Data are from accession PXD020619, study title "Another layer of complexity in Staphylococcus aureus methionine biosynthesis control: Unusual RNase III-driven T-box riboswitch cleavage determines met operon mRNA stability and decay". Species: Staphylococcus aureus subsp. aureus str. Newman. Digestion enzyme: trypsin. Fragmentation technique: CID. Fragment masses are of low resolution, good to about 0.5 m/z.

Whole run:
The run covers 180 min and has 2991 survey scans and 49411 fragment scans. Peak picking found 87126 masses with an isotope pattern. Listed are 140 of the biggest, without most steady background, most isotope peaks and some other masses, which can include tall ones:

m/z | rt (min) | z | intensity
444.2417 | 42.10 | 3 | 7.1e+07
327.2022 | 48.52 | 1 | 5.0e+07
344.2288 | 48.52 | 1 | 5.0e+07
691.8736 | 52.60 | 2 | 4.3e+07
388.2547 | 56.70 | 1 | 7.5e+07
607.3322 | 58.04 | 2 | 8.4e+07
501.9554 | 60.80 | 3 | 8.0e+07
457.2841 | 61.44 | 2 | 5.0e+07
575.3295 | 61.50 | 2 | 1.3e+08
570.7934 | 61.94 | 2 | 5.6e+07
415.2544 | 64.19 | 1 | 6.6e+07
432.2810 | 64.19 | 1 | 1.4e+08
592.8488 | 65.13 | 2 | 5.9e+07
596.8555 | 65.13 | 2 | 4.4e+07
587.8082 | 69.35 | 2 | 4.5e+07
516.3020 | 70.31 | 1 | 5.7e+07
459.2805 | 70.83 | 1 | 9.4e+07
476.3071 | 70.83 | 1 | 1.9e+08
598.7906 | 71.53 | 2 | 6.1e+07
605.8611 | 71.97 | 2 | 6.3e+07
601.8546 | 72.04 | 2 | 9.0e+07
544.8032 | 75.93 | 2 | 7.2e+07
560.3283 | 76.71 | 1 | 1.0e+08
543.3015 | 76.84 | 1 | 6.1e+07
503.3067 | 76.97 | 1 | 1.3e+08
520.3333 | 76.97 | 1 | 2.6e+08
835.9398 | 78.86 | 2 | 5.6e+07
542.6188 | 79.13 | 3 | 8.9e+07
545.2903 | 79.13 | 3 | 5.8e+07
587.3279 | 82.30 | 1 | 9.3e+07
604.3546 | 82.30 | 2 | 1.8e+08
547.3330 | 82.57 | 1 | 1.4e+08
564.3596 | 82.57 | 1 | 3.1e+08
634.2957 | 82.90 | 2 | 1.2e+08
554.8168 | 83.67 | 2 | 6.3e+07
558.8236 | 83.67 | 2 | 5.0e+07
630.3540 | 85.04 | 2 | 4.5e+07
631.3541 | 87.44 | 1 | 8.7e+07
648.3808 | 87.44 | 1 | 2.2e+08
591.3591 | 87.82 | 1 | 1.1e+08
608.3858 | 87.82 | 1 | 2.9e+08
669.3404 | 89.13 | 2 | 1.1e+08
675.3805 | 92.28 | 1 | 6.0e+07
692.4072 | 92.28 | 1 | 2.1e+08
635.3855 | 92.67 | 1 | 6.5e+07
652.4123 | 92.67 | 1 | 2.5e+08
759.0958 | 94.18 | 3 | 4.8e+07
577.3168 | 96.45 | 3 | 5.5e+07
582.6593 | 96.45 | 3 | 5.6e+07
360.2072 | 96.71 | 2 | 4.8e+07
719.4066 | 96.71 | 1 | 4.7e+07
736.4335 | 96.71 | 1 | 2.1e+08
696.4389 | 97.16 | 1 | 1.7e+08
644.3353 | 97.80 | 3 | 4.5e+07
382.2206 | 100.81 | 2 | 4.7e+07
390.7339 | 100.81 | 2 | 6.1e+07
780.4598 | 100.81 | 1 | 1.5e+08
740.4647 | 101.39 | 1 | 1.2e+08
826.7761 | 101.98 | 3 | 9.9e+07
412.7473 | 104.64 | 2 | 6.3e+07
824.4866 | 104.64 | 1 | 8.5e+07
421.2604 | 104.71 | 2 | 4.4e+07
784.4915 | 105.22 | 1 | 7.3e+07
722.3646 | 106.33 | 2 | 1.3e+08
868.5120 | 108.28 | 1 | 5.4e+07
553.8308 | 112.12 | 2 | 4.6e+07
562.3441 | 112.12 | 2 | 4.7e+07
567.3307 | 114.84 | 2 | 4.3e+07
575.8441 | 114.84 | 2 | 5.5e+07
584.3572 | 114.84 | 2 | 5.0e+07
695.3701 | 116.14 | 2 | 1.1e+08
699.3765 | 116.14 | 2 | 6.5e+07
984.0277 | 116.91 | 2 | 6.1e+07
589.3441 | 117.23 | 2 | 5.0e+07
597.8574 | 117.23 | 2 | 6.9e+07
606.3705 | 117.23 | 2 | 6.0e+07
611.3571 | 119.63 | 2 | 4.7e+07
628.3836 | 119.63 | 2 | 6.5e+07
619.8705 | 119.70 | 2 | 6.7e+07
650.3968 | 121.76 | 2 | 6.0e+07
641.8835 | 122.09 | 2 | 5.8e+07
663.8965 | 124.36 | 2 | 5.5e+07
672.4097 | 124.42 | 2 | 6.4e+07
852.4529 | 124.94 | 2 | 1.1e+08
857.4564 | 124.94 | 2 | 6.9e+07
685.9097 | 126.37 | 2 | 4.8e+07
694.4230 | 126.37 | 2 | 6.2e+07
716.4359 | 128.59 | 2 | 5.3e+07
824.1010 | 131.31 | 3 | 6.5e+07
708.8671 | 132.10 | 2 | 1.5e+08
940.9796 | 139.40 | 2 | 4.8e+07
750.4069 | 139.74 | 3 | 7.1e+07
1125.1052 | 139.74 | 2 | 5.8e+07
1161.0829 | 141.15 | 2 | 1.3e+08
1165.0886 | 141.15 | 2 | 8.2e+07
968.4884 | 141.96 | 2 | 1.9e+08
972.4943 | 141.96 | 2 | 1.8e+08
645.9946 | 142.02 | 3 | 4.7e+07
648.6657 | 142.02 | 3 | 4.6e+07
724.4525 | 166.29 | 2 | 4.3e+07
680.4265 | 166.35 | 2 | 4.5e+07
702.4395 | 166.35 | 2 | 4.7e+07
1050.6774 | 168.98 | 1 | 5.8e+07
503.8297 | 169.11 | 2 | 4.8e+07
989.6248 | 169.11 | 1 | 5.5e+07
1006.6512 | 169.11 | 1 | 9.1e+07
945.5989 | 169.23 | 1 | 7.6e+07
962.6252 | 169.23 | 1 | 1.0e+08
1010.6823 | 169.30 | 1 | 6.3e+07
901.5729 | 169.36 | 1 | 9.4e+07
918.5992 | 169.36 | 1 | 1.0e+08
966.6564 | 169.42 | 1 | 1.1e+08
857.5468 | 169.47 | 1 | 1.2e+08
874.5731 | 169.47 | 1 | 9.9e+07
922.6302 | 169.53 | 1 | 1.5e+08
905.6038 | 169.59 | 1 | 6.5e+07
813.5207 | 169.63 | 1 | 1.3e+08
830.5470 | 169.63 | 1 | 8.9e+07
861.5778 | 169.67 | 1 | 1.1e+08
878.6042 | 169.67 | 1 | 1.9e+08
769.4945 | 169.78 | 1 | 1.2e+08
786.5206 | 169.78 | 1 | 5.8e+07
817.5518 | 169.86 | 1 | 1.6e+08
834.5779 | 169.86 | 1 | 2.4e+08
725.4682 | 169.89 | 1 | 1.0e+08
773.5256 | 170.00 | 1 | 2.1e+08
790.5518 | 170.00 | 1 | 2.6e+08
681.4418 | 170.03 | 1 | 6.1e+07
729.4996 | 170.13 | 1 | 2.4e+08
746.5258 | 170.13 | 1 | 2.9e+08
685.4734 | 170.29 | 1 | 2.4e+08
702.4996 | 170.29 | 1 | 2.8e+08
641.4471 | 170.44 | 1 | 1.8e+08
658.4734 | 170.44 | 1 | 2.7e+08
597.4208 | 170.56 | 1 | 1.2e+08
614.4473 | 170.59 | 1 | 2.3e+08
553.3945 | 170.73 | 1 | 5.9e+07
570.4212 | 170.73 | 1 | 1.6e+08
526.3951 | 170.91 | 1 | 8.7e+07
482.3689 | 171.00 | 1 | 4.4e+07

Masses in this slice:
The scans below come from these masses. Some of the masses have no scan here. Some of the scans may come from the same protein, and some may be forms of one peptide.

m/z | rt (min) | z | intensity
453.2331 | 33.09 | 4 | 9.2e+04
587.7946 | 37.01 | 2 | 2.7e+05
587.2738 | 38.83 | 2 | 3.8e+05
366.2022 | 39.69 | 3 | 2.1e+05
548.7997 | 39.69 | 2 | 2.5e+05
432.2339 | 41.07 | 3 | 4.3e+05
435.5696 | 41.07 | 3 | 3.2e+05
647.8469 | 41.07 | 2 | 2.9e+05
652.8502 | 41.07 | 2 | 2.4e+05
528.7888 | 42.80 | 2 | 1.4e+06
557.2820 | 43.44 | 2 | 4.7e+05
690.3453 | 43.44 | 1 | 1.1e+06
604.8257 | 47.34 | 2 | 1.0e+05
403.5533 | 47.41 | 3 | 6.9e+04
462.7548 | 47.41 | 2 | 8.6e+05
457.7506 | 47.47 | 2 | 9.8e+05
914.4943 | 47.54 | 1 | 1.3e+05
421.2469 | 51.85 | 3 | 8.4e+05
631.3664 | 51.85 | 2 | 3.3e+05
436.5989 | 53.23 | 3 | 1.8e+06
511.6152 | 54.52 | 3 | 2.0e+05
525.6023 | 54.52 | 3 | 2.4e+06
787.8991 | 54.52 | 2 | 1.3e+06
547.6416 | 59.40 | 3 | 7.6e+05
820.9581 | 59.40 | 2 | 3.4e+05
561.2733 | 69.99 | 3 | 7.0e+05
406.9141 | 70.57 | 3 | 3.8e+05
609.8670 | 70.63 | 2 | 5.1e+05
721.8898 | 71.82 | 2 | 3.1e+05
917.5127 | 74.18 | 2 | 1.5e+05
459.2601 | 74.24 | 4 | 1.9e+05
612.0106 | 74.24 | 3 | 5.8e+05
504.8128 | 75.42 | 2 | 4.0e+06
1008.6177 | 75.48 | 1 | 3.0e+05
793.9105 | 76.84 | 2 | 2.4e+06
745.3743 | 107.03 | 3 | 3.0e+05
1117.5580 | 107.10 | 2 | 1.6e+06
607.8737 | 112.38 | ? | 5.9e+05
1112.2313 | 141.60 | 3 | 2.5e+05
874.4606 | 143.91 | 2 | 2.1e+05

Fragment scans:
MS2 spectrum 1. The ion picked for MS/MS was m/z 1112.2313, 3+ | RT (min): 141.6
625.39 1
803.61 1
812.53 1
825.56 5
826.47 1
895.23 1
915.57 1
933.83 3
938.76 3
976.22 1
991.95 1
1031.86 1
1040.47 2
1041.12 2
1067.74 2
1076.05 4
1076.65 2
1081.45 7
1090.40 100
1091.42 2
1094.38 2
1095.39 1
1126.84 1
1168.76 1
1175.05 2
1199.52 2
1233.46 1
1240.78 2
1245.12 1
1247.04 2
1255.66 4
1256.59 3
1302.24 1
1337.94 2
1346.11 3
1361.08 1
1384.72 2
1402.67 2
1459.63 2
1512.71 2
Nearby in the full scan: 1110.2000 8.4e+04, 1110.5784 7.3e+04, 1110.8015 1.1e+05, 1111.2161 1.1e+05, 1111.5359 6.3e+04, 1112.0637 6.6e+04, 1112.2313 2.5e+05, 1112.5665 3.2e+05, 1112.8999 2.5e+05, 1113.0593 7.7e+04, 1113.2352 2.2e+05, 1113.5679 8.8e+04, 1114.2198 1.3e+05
Explained peaks: 825.56 (y7); 938.76 (y8); 1384.72 (y12); 1081.45 (y19 2+); 1346.11 (y24 2+); 1459.63 (y26 2+); 826.47 (y7 iso1)
Likeliest peptide: NDGMNISDTLIK(+8.01)DSPLDIESTEISINNLVR(+10.01)
Confidence: 0.90

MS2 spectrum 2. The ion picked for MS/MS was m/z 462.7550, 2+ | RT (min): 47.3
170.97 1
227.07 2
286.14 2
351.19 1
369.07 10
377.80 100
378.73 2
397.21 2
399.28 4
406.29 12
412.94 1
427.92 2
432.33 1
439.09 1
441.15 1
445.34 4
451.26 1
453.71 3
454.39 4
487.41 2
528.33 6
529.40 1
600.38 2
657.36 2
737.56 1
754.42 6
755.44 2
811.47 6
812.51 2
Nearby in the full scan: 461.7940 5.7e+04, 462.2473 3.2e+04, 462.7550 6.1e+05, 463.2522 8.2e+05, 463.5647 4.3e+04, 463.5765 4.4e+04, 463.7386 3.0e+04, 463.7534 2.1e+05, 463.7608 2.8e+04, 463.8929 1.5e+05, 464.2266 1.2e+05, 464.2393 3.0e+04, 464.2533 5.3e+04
Explained peaks: 286.14 (y2); 399.28 (y3); 528.33 (y4); 754.42 (y6); 377.80 (y6 2+); 811.47 (y7); 406.29 (y7 2+); 397.21 (b4); 453.71 (prec-H2O 2+); 529.40 (y4 iso1); 755.44 (y6 iso1); 812.51 (y7 iso1)
Likeliest peptide: LGPEEITR(+10.01)
Confidence: 0.99

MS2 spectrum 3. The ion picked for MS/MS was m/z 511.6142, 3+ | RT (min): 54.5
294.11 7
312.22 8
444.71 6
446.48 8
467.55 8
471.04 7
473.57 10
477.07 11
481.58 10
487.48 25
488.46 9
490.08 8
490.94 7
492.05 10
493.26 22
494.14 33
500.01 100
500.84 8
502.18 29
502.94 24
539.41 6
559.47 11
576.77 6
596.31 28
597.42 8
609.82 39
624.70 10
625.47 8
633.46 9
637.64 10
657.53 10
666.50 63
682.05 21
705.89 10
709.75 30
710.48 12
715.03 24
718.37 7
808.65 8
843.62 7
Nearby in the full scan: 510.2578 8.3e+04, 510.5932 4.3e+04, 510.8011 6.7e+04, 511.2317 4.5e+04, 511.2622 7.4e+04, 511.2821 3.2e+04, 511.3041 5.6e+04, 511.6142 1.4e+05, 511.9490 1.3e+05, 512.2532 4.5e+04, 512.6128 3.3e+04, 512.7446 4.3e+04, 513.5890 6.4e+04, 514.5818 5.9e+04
Explained peaks: 843.62 (y7); 559.47 (y9 2+); 609.82 (y10 2+); 666.50 (y11 2+); 444.71 (y11 3+); 709.75 (y12 2+); 576.77 (b10 2+); 633.46 (b11 2+); 493.26 (y4-NH3); 657.53 (y11-H2O 2+)
Likeliest peptide: NSLTHHSFVEIIK(+8.01)
Confidence: 0.99

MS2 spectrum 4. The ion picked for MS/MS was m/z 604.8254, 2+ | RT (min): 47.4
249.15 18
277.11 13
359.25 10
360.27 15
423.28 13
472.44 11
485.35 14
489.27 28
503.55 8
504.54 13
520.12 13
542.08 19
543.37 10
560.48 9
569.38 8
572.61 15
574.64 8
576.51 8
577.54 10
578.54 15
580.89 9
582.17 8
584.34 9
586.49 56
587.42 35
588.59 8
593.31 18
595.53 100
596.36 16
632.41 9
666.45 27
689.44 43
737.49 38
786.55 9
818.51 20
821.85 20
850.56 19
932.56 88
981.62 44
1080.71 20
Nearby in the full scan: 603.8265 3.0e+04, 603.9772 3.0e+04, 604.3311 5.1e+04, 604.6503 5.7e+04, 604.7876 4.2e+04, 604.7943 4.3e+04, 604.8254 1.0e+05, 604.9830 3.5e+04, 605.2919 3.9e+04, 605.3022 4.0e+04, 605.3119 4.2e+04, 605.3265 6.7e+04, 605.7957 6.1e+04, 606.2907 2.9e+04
Explained peaks: 423.28 (y3); 595.53 (y5); 666.45 (y6); 737.49 (y7); 850.56 (y8); 981.62 (y9); 1080.71 (y10); 359.25 (b3); 472.44 (b4); 543.37 (b5); 786.55 (b8); 586.49 (a6); 596.36 (y5 iso1)
Likeliest peptide: KVMLAAGDTFR
Confidence: 0.99

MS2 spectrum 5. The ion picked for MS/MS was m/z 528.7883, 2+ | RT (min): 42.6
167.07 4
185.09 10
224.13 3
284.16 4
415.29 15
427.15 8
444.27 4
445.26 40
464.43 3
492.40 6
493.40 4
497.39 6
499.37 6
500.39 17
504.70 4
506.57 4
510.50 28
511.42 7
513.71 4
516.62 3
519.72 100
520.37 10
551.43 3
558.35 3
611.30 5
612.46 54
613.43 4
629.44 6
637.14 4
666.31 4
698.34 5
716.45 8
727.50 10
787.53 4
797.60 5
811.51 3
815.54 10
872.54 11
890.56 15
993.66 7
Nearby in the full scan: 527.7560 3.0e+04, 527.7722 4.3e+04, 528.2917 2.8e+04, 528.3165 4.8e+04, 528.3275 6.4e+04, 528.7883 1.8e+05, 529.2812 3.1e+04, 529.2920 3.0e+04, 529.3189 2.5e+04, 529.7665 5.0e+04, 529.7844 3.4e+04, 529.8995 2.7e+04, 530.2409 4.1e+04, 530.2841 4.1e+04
Explained peaks: 185.09 (y1); 499.37 (y5); 612.46 (y6); 727.50 (y7); 890.56 (y8); 445.26 (b3); 558.35 (b4); 629.44 (b5); 716.45 (b6); 815.54 (b7); 872.54 (b8); 224.13 (y2-H2O); 698.34 (b6-H2O); 797.60 (b7-H2O); 787.53 (a7); 519.72 (prec-H2O 2+); 613.43 (y6 iso1)
Likeliest peptide: R(+10.01)YDLASVGR(+10.01)
Confidence: 0.99

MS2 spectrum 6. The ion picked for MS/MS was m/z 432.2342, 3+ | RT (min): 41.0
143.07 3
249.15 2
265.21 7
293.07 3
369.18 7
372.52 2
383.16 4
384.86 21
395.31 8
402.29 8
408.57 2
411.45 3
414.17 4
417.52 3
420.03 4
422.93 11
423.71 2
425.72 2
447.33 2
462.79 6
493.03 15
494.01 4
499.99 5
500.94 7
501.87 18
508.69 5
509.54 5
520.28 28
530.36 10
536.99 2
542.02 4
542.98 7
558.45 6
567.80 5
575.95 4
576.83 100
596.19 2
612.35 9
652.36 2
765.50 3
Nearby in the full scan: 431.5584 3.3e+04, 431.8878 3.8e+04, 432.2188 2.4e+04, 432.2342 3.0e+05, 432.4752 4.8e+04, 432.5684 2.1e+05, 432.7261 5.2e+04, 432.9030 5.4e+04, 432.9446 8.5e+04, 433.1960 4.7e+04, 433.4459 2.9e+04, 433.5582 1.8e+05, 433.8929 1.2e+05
Explained peaks: 402.29 (y4); 530.36 (y6); 462.79 (y10 2+); 520.28 (y11 2+); 576.83 (y12 2+); 384.86 (y12 3+); 143.07 (b2); 765.50 (b8); 383.16 (b8 2+); 447.33 (b10 2+); 612.35 (y13 2+ or y7-NH3)
Likeliest peptide: AAIDTHGVGAGAVR
Confidence: 0.99

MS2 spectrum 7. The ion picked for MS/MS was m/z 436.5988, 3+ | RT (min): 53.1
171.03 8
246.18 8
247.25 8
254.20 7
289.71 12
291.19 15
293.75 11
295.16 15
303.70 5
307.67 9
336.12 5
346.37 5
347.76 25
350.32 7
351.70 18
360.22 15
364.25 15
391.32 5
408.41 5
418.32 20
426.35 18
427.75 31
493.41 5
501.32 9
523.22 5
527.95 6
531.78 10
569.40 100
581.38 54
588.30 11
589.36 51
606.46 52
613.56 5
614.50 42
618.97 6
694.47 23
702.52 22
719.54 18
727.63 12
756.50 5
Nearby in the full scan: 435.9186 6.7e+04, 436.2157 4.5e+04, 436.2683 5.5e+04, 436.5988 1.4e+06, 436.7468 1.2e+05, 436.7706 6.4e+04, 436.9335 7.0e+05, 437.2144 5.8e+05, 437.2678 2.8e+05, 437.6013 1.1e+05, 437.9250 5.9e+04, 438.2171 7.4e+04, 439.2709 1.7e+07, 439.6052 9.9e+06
Explained peaks: none made
Likeliest peptide: no confident match

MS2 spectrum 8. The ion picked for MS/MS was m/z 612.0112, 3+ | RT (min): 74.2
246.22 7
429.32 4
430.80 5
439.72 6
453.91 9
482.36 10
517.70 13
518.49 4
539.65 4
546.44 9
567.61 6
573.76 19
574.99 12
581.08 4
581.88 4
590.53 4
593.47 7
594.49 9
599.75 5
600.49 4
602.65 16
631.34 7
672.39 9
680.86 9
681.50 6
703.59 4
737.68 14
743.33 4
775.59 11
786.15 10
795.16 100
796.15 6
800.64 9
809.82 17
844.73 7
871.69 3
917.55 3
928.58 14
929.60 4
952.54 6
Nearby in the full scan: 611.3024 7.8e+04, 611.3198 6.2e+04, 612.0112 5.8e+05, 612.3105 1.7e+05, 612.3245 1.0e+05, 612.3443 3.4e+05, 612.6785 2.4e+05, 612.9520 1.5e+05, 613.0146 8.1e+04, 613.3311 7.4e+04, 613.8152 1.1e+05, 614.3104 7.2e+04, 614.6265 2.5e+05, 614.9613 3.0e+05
Explained peaks: 246.22 (y2); 800.64 (y8); 871.69 (y9); 928.58 (y10); 581.88 (y12 2+); 809.82 (y16 2+); 672.39 (b6); 453.91 (b8 2+); 482.36 (b9 2+); 517.70 (b10 2+); 546.44 (b11 2+); 680.86 (b14 2+); 737.68 (b15 2+); 795.16 (b16 2+); 844.73 (b17 2+); 786.15 (b16-H2O 2+); 929.60 (y10 iso1)
Likeliest peptide: DTSLRVPHGAGGIVLDVK
Confidence: 0.99

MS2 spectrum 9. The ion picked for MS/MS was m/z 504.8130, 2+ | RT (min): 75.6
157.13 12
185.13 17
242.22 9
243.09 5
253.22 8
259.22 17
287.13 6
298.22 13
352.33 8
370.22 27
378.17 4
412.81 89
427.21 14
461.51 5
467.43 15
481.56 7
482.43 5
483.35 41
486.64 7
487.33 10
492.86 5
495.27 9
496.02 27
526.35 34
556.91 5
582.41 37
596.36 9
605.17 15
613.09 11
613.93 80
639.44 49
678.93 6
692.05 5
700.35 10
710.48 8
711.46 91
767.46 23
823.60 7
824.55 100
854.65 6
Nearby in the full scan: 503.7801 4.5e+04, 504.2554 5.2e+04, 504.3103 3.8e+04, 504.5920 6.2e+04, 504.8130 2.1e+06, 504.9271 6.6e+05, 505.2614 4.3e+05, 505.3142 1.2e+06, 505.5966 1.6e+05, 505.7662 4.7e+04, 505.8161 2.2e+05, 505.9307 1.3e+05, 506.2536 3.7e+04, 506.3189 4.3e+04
Explained peaks: 242.22 (y2); 370.22 (y3); 483.35 (y4); 582.41 (y5); 711.46 (y6); 824.55 (y7); 412.81 (y7 2+); 185.13 (b2); 298.22 (b3); 427.21 (b4); 526.35 (b5); 639.44 (b6); 767.46 (b7); 854.65 (b8); 352.33 (y3-H2O); 157.13 (a2); 496.02 (prec-H2O 2+)
Likeliest peptide: ALIEVLQSK(+8.01)
Confidence: 0.99

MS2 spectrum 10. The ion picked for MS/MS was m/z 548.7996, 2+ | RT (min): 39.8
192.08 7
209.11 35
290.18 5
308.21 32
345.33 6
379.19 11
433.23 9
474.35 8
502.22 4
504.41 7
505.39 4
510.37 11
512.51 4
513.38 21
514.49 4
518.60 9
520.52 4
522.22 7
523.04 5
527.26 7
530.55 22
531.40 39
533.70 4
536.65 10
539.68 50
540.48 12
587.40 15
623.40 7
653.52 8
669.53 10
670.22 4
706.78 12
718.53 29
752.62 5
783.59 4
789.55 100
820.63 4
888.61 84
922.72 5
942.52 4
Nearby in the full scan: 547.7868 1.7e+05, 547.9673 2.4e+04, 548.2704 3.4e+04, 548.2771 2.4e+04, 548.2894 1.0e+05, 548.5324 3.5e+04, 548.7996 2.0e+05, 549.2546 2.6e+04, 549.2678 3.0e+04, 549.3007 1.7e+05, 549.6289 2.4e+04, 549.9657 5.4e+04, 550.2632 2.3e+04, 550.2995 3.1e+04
Explained peaks: 345.33 (y3); 474.35 (y4); 587.40 (y5); 718.53 (y6); 789.55 (y7); 888.61 (y8); 513.38 (y9 2+); 209.11 (b2); 308.21 (b3); 379.19 (b4); 510.37 (b5); 623.40 (b6); 504.41 (y9-H2O 2+); 290.18 (b3-H2O); 539.68 (prec-H2O 2+)
Likeliest peptide: AHVAMIEAVR
Confidence: 0.99

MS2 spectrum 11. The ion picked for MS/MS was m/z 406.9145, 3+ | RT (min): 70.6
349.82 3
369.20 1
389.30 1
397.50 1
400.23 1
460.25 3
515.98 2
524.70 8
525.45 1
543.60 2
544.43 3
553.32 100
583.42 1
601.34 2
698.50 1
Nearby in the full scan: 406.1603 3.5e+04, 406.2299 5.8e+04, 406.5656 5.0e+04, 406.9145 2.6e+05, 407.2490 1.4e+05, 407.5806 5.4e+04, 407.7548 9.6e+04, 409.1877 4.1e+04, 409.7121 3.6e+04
Explained peaks: 460.25 (y8 2+); 524.70 (y9 2+); 553.32 (y10 2+); 515.98 (y9-H2O 2+); 544.43 (y10-H2O 2+)
Likeliest peptide: IGESIK(+8.01)DVLTK(+8.01)
Confidence: 0.99

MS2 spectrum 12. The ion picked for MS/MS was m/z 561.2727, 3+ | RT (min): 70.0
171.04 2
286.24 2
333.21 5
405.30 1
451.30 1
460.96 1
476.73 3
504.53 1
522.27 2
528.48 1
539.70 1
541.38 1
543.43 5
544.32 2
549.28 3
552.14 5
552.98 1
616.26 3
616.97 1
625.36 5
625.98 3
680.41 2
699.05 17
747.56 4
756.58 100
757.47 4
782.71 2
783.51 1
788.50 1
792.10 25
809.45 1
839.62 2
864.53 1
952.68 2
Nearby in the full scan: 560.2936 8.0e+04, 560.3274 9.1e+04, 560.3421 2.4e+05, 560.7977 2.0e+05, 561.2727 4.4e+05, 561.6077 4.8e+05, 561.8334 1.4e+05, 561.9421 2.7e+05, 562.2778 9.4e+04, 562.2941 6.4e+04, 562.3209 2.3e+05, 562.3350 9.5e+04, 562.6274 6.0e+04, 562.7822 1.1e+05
Explained peaks: 809.45 (y7); 625.36 (y11 2+); 699.05 (y12 2+); 756.58 (y13 2+); 792.10 (y14 2+); 747.56 (y13-H2O 2+)
Likeliest peptide: VADFEPTIESAAEHR(+10.01)
Confidence: 0.99

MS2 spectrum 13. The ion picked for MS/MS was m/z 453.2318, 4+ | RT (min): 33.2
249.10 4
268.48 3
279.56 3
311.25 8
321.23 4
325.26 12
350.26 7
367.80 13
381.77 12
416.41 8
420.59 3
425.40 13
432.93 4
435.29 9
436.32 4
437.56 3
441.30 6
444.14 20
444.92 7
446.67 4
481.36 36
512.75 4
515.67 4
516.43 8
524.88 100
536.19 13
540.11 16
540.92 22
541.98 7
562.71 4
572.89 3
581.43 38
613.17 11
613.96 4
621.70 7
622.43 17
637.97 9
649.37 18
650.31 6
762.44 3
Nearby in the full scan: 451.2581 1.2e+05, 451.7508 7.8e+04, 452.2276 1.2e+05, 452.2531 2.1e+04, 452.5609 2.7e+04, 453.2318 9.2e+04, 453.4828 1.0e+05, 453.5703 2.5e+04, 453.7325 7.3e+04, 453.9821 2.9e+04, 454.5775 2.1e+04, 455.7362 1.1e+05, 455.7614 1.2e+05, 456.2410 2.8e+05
Explained peaks: 481.36 (y8 2+); 524.88 (y9 2+); 581.43 (y10 2+); 637.97 (y11 2+); 536.19 (b4); 649.37 (b5); 325.26 (b5 2+); 762.44 (b6); 381.77 (b6 2+); 425.40 (b7 2+); 650.31 (b5 iso1)
Likeliest peptide: HHTC(+57.02)LISPVNHDTIR(+10.01)
Confidence: 0.90

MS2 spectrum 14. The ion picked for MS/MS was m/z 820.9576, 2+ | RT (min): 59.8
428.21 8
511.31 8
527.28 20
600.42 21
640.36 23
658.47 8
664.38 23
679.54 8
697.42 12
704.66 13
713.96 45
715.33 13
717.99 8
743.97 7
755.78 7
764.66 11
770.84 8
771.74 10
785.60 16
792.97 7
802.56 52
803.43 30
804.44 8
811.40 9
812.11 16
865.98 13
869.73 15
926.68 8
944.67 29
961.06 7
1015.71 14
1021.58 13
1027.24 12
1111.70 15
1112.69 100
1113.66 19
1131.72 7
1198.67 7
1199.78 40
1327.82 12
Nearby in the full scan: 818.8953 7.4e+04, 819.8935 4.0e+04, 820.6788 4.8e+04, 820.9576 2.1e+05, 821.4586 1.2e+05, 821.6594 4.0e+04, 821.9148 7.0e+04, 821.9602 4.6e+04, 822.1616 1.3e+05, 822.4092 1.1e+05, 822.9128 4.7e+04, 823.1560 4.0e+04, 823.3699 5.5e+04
Explained peaks: 944.67 (y8); 1015.71 (y9); 1112.69 (y10); 1199.78 (y11); 600.42 (y11 2+); 1327.82 (y13); 664.38 (y13 2+); 713.96 (y14 2+); 764.66 (y15 2+); 697.42 (b8); 1131.72 (b12); 743.97 (b15 2+); 926.68 (y8-H2O); 511.31 (b6-H2O); 679.54 (b8-H2O or b14 2+); 812.11 (prec-H2O 2+)
Likeliest peptide: ITVGASPAPHAEILEK(+8.01)
Confidence: 0.99

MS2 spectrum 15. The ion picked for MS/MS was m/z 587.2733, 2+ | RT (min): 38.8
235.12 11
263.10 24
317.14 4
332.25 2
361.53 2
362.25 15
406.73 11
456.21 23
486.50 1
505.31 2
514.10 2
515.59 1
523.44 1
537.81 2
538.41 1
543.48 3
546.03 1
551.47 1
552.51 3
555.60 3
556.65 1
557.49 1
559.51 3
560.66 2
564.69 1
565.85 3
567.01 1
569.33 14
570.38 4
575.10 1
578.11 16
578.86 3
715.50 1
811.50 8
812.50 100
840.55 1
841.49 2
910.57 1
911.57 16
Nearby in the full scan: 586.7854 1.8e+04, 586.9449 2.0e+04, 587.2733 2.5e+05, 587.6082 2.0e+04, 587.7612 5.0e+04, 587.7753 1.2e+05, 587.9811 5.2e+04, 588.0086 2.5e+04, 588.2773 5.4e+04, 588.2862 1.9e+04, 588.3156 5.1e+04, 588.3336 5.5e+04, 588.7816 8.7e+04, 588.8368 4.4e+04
Explained peaks: 812.50 (y7); 406.73 (y7 2+); 911.57 (y8); 456.21 (y8 2+); 263.10 (b2); 362.25 (b3); 235.12 (a2); 578.11 (prec-H2O 2+)
Likeliest peptide: VYVPNDDEGR(+10.01)
Confidence: 0.99

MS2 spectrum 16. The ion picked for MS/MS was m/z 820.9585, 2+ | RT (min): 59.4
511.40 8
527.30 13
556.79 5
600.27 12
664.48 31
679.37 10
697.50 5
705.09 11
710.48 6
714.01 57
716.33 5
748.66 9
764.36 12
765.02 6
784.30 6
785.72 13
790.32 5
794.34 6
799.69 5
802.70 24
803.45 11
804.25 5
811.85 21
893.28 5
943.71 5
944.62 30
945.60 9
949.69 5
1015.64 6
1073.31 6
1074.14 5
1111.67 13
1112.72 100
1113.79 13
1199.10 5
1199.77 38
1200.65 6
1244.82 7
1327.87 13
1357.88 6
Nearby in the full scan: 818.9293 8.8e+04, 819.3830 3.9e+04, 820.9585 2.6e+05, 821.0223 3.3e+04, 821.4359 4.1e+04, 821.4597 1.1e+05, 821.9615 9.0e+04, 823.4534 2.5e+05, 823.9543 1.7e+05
Same precursor as scan 14 and at about the same time. Recurring here: that scan's b8, y8, y9, y10, y11, y13, y13 2+ and y14 2+.
Explained peaks: 710.48 (y6); 944.62 (y8); 1015.64 (y9); 1112.72 (y10); 1199.77 (y11); 1327.87 (y13); 664.48 (y13 2+); 714.01 (y14 2+); 697.50 (b8); 1244.82 (b13); 1357.88 (b14); 705.09 (y14-H2O 2+); 511.40 (b6-H2O); 679.37 (b8-H2O or b14 2+); 811.85 (prec-H2O 2+); 945.60 (y8 iso1); 1113.79 (y10 iso1); 1200.65 (y11 iso1)
Likeliest peptide: ITVGASPAPHAEILEK(+8.01)
Confidence: 0.99

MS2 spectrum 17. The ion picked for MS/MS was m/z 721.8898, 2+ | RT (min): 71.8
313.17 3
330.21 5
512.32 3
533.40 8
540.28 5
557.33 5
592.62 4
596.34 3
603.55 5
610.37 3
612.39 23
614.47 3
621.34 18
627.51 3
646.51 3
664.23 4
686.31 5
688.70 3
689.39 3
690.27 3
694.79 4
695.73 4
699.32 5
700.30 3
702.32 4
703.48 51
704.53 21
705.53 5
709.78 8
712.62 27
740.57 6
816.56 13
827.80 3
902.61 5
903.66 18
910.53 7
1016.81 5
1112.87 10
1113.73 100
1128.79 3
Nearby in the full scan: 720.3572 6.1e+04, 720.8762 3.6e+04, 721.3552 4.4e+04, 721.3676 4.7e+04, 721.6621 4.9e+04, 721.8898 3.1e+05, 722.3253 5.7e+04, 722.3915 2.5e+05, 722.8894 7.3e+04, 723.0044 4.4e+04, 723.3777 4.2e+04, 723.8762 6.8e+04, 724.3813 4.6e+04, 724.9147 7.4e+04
Explained peaks: 533.40 (y4); 646.51 (y5); 703.48 (y6); 816.56 (y7); 903.66 (y8); 1016.81 (y9); 1113.73 (y10); 621.34 (y11 2+); 330.21 (b3); 540.28 (b5); 627.51 (b6); 740.57 (b7); 910.53 (b9); 612.39 (y11-H2O 2+); 313.17 (b3-NH3); 610.37 (b6-NH3); 512.32 (a5); 704.53 (y6 iso1)
Likeliest peptide: SNQPLSLGLNTYK(+8.01)
Confidence: 0.99

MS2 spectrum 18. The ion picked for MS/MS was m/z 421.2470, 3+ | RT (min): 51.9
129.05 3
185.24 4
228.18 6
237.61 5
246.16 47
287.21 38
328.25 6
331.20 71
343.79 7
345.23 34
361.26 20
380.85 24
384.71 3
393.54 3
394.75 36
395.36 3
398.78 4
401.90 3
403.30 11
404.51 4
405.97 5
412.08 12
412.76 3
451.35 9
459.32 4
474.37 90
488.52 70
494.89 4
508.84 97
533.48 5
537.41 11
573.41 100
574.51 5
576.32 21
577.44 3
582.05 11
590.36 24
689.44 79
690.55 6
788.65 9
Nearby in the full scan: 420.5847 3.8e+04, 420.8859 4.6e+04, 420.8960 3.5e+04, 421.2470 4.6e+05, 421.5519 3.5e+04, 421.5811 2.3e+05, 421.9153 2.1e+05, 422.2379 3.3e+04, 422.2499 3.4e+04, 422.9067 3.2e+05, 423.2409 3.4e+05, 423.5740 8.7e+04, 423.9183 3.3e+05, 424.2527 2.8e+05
Relative to scan 8, the neutral mass is about 572.29 Da lighter. Shared peaks include scan 8's y2 and y12 2+. Moved by the same mass, divided by the ion's charge: that scan's b14 2+ to 394.75 (b9 2+ here), b15 2+ to 451.35 (b10 2+ here), b16 2+ to 508.84 (b11 2+ here).
Explained peaks: 246.16 (y2); 361.26 (y3); 474.37 (y4); 237.61 (y4 2+); 573.41 (y5); 287.21 (y5 2+); 343.79 (y6 2+); 533.48 (y11 2+); 582.05 (y12 2+); 576.32 (b7); 689.44 (b8); 345.23 (b8 2+); 788.65 (b9); 394.75 (b9 2+); 451.35 (b10 2+); 508.84 (b11 2+); 129.05 (y1-H2O); 228.18 (y2-H2O); 574.51 (y5 iso1); 577.44 (b7 iso1); 690.55 (b8 iso1)
Likeliest peptide: VPHGAGGIVLDVK
Confidence: 0.99

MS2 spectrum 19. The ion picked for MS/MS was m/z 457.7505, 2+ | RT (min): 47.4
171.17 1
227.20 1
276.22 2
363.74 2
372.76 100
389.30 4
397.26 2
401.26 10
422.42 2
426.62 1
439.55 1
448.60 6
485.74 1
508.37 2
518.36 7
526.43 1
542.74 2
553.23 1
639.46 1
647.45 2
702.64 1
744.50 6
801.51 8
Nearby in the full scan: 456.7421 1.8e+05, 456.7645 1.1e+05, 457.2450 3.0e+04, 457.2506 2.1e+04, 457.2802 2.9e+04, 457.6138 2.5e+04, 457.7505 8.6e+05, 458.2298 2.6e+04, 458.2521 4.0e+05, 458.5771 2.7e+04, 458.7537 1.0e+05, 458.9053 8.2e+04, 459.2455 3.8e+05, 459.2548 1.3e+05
Relative to scan 2, the neutral mass is about 10.01 Da lighter. Shared peaks include scan 2's b4. Moved by the same mass, divided by the ion's charge: scan 2's y2 to 276.22, y3 to 389.30, y4 to 518.36, y6 to 744.50, y6 2+ to 372.76.
Explained peaks: 276.22 (y2); 389.30 (y3); 518.36 (y4); 647.45 (y5); 744.50 (y6); 372.76 (y6 2+); 801.51 (y7); 401.26 (y7 2+); 397.26 (b4); 639.46 (b6); 508.37 (b5-H2O)
Likeliest peptide: LGPEEITR
Confidence: 0.99

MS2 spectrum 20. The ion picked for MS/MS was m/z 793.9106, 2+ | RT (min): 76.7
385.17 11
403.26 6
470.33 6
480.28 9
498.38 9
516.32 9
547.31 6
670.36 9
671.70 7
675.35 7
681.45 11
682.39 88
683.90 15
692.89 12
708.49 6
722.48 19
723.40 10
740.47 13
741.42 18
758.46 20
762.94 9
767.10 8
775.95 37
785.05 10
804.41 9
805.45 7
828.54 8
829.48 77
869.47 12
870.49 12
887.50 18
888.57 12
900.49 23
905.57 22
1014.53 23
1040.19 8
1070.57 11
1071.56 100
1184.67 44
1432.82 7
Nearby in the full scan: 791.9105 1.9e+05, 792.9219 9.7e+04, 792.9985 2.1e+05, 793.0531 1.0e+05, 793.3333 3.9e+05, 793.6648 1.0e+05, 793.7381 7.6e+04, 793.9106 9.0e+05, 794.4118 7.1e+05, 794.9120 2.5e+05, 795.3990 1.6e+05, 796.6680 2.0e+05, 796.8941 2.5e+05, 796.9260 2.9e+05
Explained peaks: 470.33 (y4); 682.39 (y6); 829.48 (y7); 900.49 (y8); 1014.53 (y9); 1071.56 (y10); 1184.67 (y11); 692.89 (y13 2+); 403.26 (b4); 516.32 (b5); 758.46 (b8); 905.57 (b9); 1432.82 (b14); 683.90 (y13-H2O 2+); 385.17 (b4-H2O); 498.38 (b5-H2O); 670.36 (b7-NH3); 740.47 (b8-H2O); 741.42 (b8-NH3); 887.50 (b9-H2O); 785.05 (prec-H2O 2+); 888.57 (b9-H2O iso1)
Likeliest peptide: TTTVIGNAFPDSEVK(+8.01)
Confidence: 0.99

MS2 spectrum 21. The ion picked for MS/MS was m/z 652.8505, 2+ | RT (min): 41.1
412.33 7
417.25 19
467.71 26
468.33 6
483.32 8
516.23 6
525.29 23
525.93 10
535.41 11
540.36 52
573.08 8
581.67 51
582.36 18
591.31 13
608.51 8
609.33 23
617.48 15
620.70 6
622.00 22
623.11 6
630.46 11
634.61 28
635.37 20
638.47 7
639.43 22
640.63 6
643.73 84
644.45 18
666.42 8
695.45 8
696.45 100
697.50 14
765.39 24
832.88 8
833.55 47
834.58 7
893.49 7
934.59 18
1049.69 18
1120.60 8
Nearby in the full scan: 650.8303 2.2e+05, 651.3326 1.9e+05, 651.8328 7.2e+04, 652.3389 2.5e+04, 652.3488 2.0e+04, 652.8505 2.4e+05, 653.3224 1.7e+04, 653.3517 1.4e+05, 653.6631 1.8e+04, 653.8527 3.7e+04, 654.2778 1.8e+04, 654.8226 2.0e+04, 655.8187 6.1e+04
Relative to scan 6, this peptide measures about 10.01 Da heavier. Recurring here: scan 6's b8. Shifted by that mass, divided by the ion's charge: scan 6's y4 to 412.33, y6 to 540.36, y10 2+ to 467.71, y11 2+ to 525.29, y12 2+ to 581.67.
Explained peaks: 412.33 (y4); 483.32 (y5); 540.36 (y6); 639.43 (y7); 696.45 (y8); 833.55 (y9); 417.25 (y9 2+); 934.59 (y10); 467.71 (y10 2+); 1049.69 (y11); 525.29 (y11 2+); 581.67 (y12 2+); 617.48 (y13 2+); 609.33 (b6); 666.42 (b7); 765.39 (b8); 893.49 (b10); 1120.60 (b13); 516.23 (y11-H2O 2+); 573.08 (y12-H2O 2+); 608.51 (y13-H2O 2+); 591.31 (b6-H2O); 638.47 (a7); 643.73 (prec-H2O 2+); 640.63 (y7 iso1); 697.50 (y8 iso1); 834.58 (y9 iso1)
Likeliest peptide: AAIDTHGVGAGAVR(+10.01)
Confidence: 0.99

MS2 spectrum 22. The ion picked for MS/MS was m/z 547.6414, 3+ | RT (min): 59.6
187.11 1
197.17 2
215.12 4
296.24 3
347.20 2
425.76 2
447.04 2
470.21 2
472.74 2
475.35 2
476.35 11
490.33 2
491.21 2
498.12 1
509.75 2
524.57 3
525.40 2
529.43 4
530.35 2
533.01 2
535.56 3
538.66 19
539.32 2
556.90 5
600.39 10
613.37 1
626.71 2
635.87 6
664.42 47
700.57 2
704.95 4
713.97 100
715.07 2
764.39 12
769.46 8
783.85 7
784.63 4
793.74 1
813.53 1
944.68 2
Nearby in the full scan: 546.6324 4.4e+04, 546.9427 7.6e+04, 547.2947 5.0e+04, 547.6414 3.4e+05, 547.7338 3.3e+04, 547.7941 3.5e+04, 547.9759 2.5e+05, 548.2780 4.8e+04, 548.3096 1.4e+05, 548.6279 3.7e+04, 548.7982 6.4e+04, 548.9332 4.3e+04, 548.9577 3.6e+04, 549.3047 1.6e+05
The same neutral mass as scan 14, in a different charge state and at about the same time. Shared peaks include scan 14's y11 2+, y13 2+, y14 2+ and y15 2+.
Explained peaks: 472.74 (y8 2+); 556.90 (y10 2+); 600.39 (y11 2+); 635.87 (y12 2+); 664.42 (y13 2+); 713.97 (y14 2+); 476.35 (y14 3+); 764.39 (y15 2+); 215.12 (b2); 529.43 (b6); 704.95 (y14-H2O 2+); 296.24 (b3-H2O); 530.35 (b6 iso1)
Likeliest peptide: ITVGASPAPHAEILEK(+8.01)
Confidence: 0.99

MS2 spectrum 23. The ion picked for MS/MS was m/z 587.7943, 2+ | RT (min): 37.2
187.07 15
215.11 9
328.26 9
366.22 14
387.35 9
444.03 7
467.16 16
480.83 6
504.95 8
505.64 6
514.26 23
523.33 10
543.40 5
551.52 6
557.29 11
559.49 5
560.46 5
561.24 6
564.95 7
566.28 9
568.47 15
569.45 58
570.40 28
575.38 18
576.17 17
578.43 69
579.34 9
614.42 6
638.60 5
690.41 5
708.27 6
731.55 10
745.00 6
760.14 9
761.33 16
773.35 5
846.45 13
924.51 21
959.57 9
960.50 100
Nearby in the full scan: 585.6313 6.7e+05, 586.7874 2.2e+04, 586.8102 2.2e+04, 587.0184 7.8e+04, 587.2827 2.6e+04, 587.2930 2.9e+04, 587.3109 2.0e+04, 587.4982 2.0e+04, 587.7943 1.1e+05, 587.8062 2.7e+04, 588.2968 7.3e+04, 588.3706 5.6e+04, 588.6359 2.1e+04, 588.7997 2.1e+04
Explained peaks: 366.22 (y3); 467.16 (y4); 568.47 (y5); 731.55 (y6); 846.45 (y7); 960.50 (y8); 480.83 (y8 2+); 215.11 (b2); 444.03 (b4); 708.27 (b6); 551.52 (y5-NH3); 690.41 (b6-H2O); 187.07 (a2); 578.43 (prec-H2O 2+)
Likeliest peptide: TINDYTTPNK(+8.01)
Confidence: 0.99

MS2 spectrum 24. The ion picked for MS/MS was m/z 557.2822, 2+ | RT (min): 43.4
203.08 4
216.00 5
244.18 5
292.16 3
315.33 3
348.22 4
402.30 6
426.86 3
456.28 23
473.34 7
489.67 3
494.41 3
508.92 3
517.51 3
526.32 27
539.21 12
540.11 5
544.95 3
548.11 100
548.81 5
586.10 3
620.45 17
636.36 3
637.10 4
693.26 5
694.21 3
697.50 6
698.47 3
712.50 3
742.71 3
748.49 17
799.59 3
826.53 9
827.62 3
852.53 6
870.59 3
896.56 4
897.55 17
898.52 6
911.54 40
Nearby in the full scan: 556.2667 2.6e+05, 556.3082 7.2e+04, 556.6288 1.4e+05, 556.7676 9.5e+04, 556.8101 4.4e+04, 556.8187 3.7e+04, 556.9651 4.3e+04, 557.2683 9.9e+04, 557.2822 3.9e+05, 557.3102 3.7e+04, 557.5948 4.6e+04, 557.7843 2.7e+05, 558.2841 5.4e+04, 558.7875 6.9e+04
Explained peaks: 244.18 (y2); 315.33 (y3); 402.30 (y4); 473.34 (y5); 620.45 (y6); 748.49 (y7); 911.54 (y8); 203.08 (b2); 494.41 (b4); 712.50 (b6); 870.59 (b8); 348.22 (b3-H2O); 852.53 (b8-H2O); 456.28 (y5-NH3 or y8 2+); 548.11 (prec-H2O 2+)
Likeliest peptide: TTYQFASAPK
Confidence: 0.99

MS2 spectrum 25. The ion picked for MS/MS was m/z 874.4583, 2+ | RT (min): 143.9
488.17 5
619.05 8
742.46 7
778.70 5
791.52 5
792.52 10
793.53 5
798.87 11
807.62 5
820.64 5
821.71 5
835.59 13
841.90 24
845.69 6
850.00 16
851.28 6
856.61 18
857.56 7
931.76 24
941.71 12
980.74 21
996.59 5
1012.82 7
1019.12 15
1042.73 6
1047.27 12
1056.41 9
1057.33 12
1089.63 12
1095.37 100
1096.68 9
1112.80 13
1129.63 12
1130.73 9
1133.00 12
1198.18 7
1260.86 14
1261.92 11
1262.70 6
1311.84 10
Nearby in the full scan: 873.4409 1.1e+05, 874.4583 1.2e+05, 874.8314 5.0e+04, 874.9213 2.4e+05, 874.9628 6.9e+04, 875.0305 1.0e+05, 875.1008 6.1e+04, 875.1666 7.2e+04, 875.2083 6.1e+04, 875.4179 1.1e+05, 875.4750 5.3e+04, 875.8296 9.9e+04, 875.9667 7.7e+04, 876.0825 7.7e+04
Explained peaks: 941.71 (y8); 1042.73 (y9); 1129.63 (y10); 1260.86 (y11); 807.62 (b7); 1112.80 (b10-H2O or y10-NH3); 1261.92 (y11 iso1)
Likeliest peptide: DMQIMSTPILLLMNK
Confidence: 0.90

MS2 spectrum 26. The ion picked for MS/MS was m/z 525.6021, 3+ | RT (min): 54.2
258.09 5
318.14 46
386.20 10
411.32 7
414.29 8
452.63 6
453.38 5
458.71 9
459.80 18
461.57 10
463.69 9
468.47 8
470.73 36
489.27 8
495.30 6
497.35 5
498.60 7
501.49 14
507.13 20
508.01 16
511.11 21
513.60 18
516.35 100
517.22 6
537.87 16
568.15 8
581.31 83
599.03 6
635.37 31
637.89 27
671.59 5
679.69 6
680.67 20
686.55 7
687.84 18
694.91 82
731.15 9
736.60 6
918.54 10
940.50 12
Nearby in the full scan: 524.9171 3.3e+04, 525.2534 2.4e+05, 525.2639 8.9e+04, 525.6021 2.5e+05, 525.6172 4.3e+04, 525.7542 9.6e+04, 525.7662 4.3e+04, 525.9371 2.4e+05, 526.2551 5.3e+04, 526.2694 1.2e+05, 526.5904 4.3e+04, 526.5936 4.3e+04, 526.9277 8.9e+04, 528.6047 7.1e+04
Explained peaks: 635.37 (y5); 318.14 (y5 2+); 411.32 (y7 2+); 918.54 (y8); 459.80 (y8 2+); 537.87 (y9 2+); 581.31 (y10 2+); 637.89 (y11 2+); 694.91 (y12 2+); 463.69 (y12 3+); 414.29 (b4); 940.50 (b9); 470.73 (b9 2+); 386.20 (a4)
Likeliest peptide: GENISRPSVPESFR
Confidence: 0.99

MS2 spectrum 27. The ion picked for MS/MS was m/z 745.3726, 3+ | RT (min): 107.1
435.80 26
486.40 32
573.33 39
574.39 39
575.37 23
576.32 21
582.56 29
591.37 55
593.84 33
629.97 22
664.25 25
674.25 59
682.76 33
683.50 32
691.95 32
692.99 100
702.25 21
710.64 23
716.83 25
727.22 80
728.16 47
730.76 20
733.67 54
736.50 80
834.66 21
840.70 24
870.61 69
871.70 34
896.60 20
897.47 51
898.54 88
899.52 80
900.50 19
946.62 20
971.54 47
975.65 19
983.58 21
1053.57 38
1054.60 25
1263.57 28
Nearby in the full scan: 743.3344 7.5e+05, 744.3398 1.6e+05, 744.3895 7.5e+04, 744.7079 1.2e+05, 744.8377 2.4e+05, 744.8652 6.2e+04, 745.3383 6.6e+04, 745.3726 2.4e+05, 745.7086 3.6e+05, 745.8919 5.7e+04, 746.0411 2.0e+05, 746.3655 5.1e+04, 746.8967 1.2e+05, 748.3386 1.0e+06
Explained peaks: 674.25 (y6); 870.61 (y8); 435.80 (y8 2+); 971.54 (y9); 486.40 (y9 2+); 591.37 (y11 2+); 736.50 (b7); 1053.57 (b10); 1263.57 (b12); 682.76 (b13 2+); 582.56 (y11-H2O 2+); 871.70 (y8 iso1); 1054.60 (b10 iso1)
Likeliest peptide: LGYDTGESETPITPVIIGDEK
Confidence: 0.90

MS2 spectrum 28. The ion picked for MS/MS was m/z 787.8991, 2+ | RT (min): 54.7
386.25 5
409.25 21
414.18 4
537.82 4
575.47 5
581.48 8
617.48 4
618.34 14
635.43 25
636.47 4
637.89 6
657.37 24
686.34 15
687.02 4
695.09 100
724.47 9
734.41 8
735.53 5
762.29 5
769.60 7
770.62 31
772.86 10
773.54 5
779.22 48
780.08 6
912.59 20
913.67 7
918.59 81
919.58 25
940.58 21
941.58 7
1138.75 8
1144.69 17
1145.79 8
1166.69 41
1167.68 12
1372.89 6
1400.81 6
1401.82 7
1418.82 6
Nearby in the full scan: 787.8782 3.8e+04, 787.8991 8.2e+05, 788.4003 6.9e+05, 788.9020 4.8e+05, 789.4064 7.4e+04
Same neutral mass as scan 26, in a different charge state and at about the same time. The peaks in common include that scan's b4, b9, y5, y8, y9 2+, y10 2+, y11 2+ and y12 2+.
Explained peaks: 409.25 (y3); 635.43 (y5); 734.41 (y6); 918.59 (y8); 537.82 (y9 2+); 581.48 (y10 2+); 637.89 (y11 2+); 695.09 (y12 2+); 414.18 (b4); 657.37 (b6); 940.58 (b9); 1166.69 (b11); 1400.81 (b13); 617.48 (y5-H2O); 618.34 (y5-NH3); 1144.69 (y10-NH3); 386.25 (a4); 912.59 (a9); 1138.75 (a11); 779.22 (prec-H2O 2+); 636.47 (y5 iso1); 735.53 (y6 iso1); 919.58 (y8 iso1); 941.58 (b9 iso1); 1145.79 (y10-NH3 iso1); 1167.68 (b11 iso1)
Likeliest peptide: GENISRPSVPESFR
Confidence: 0.99

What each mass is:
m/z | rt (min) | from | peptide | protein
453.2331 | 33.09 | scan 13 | HHTC(+57.02)LISPVNHDTIR(+10.01) | nadK
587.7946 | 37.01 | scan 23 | TINDYTTPNK(+8.01) | Lipoprotein (A0A0H3K6X5)
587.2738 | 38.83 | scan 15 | VYVPNDDEGR(+10.01) | rpoB
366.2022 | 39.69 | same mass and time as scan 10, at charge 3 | AHVAMIEAVR | argS
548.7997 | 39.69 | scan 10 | AHVAMIEAVR | argS
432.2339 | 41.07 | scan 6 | AAIDTHGVGAGAVR | SAV0550
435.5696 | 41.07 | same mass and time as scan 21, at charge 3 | AAIDTHGVGAGAVR(+10.01) | SAV0550
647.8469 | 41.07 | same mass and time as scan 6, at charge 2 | AAIDTHGVGAGAVR | SAV0550
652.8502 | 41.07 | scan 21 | AAIDTHGVGAGAVR(+10.01) | SAV0550
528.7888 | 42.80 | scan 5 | R(+10.01)YDLASVGR(+10.01) | rpoB
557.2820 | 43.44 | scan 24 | TTYQFASAPK | Uncharacterized protein (A0A0H3KET4)
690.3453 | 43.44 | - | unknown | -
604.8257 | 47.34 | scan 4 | KVMLAAGDTFR | ftsY
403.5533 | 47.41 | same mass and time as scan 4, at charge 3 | KVMLAAGDTFR | ftsY
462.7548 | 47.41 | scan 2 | LGPEEITR(+10.01) | rpoB
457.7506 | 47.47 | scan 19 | LGPEEITR | rpoB
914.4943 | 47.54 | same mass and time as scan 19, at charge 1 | LGPEEITR | rpoB
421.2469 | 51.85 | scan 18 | VPHGAGGIVLDVK | rpoB
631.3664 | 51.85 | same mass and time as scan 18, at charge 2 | VPHGAGGIVLDVK | rpoB
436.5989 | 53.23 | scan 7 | unknown | -
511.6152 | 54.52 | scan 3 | NSLTHHSFVEIIK(+8.01) | DUF4393 domain-containing protein (A0A0H3KFS4)
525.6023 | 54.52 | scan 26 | GENISRPSVPESFR | rpoB
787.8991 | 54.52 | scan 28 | GENISRPSVPESFR | rpoB
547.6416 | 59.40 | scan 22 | ITVGASPAPHAEILEK(+8.01) | Lipoprotein (A0A0H3K6X5)
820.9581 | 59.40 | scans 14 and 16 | ITVGASPAPHAEILEK(+8.01) | Lipoprotein (A0A0H3K6X5)
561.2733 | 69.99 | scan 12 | VADFEPTIESAAEHR(+10.01) | argS
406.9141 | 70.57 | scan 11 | IGESIK(+8.01)DVLTK(+8.01) | Uncharacterized protein (A0A0H3KET4)
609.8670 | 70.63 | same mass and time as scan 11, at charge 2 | IGESIK(+8.01)DVLTK(+8.01) | Uncharacterized protein (A0A0H3KET4)
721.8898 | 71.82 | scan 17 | SNQPLSLGLNTYK(+8.01) | ald2
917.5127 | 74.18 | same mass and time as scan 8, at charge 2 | DTSLRVPHGAGGIVLDVK | rpoB
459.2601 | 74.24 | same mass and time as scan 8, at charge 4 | DTSLRVPHGAGGIVLDVK | rpoB
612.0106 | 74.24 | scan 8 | DTSLRVPHGAGGIVLDVK | rpoB
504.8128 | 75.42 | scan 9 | ALIEVLQSK(+8.01) | Lipoprotein (A0A0H3K6X5)
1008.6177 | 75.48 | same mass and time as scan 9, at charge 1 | ALIEVLQSK(+8.01) | Lipoprotein (A0A0H3K6X5)
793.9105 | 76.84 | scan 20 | TTTVIGNAFPDSEVK(+8.01) | rpoB
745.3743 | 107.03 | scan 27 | LGYDTGESETPITPVIIGDEK | SAV0550
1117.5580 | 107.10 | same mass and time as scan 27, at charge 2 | LGYDTGESETPITPVIIGDEK | SAV0550
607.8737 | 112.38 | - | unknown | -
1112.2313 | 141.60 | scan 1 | NDGMNISDTLIK(+8.01)DSPLDIESTEISINNLVR(+10.01) | DUF4393 domain-containing protein (A0A0H3KFS4)
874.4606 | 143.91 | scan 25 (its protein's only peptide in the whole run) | DMQIMSTPILLLMNK | Uncharacterized protein (A0A0H3KBN3) (rests on one peptide)

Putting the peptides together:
- Scans 1 and 3: 2 peptides of DUF4393 domain-containing protein (NWMN_0274, A0A0H3KFS4). These scans cover residues 110-122 and 154-183 of its 285 residues.
- Scans 2, 5, 8, 15, 18, 19, 20, 26 and 28: 7 peptides of DNA-directed RNA polymerase subunit beta (rpoB, A6QEJ4). These scans cover residues 264-272, 349-373, 803-810, 873-890 and 1116-1129 of its 1183 residues.
- Scans 6, 21 and 27: 2 peptides of Putative pyridoxal phosphate-dependent acyltransferase (SAV0550, P60121). These scans cover residues 66-79 and 314-334 of its 395 residues.
- Scans 9, 14, 16, 22 and 23: 3 peptides of Lipoprotein (NWMN_0782, A0A0H3K6X5). These scans cover residues 33-48, 64-73 and 247-255 of its 273 residues.
- Scans 10 and 12: 2 peptides of Arginine--tRNA ligase (argS, A6QER9). These scans cover residues 477-491 and 526-535 of its 553 residues.
- Scans 11 and 24: 2 peptides of Uncharacterized protein (NWMN_0585, A0A0H3KET4). These scans cover residues 51-61 and 146-155 of its 168 residues.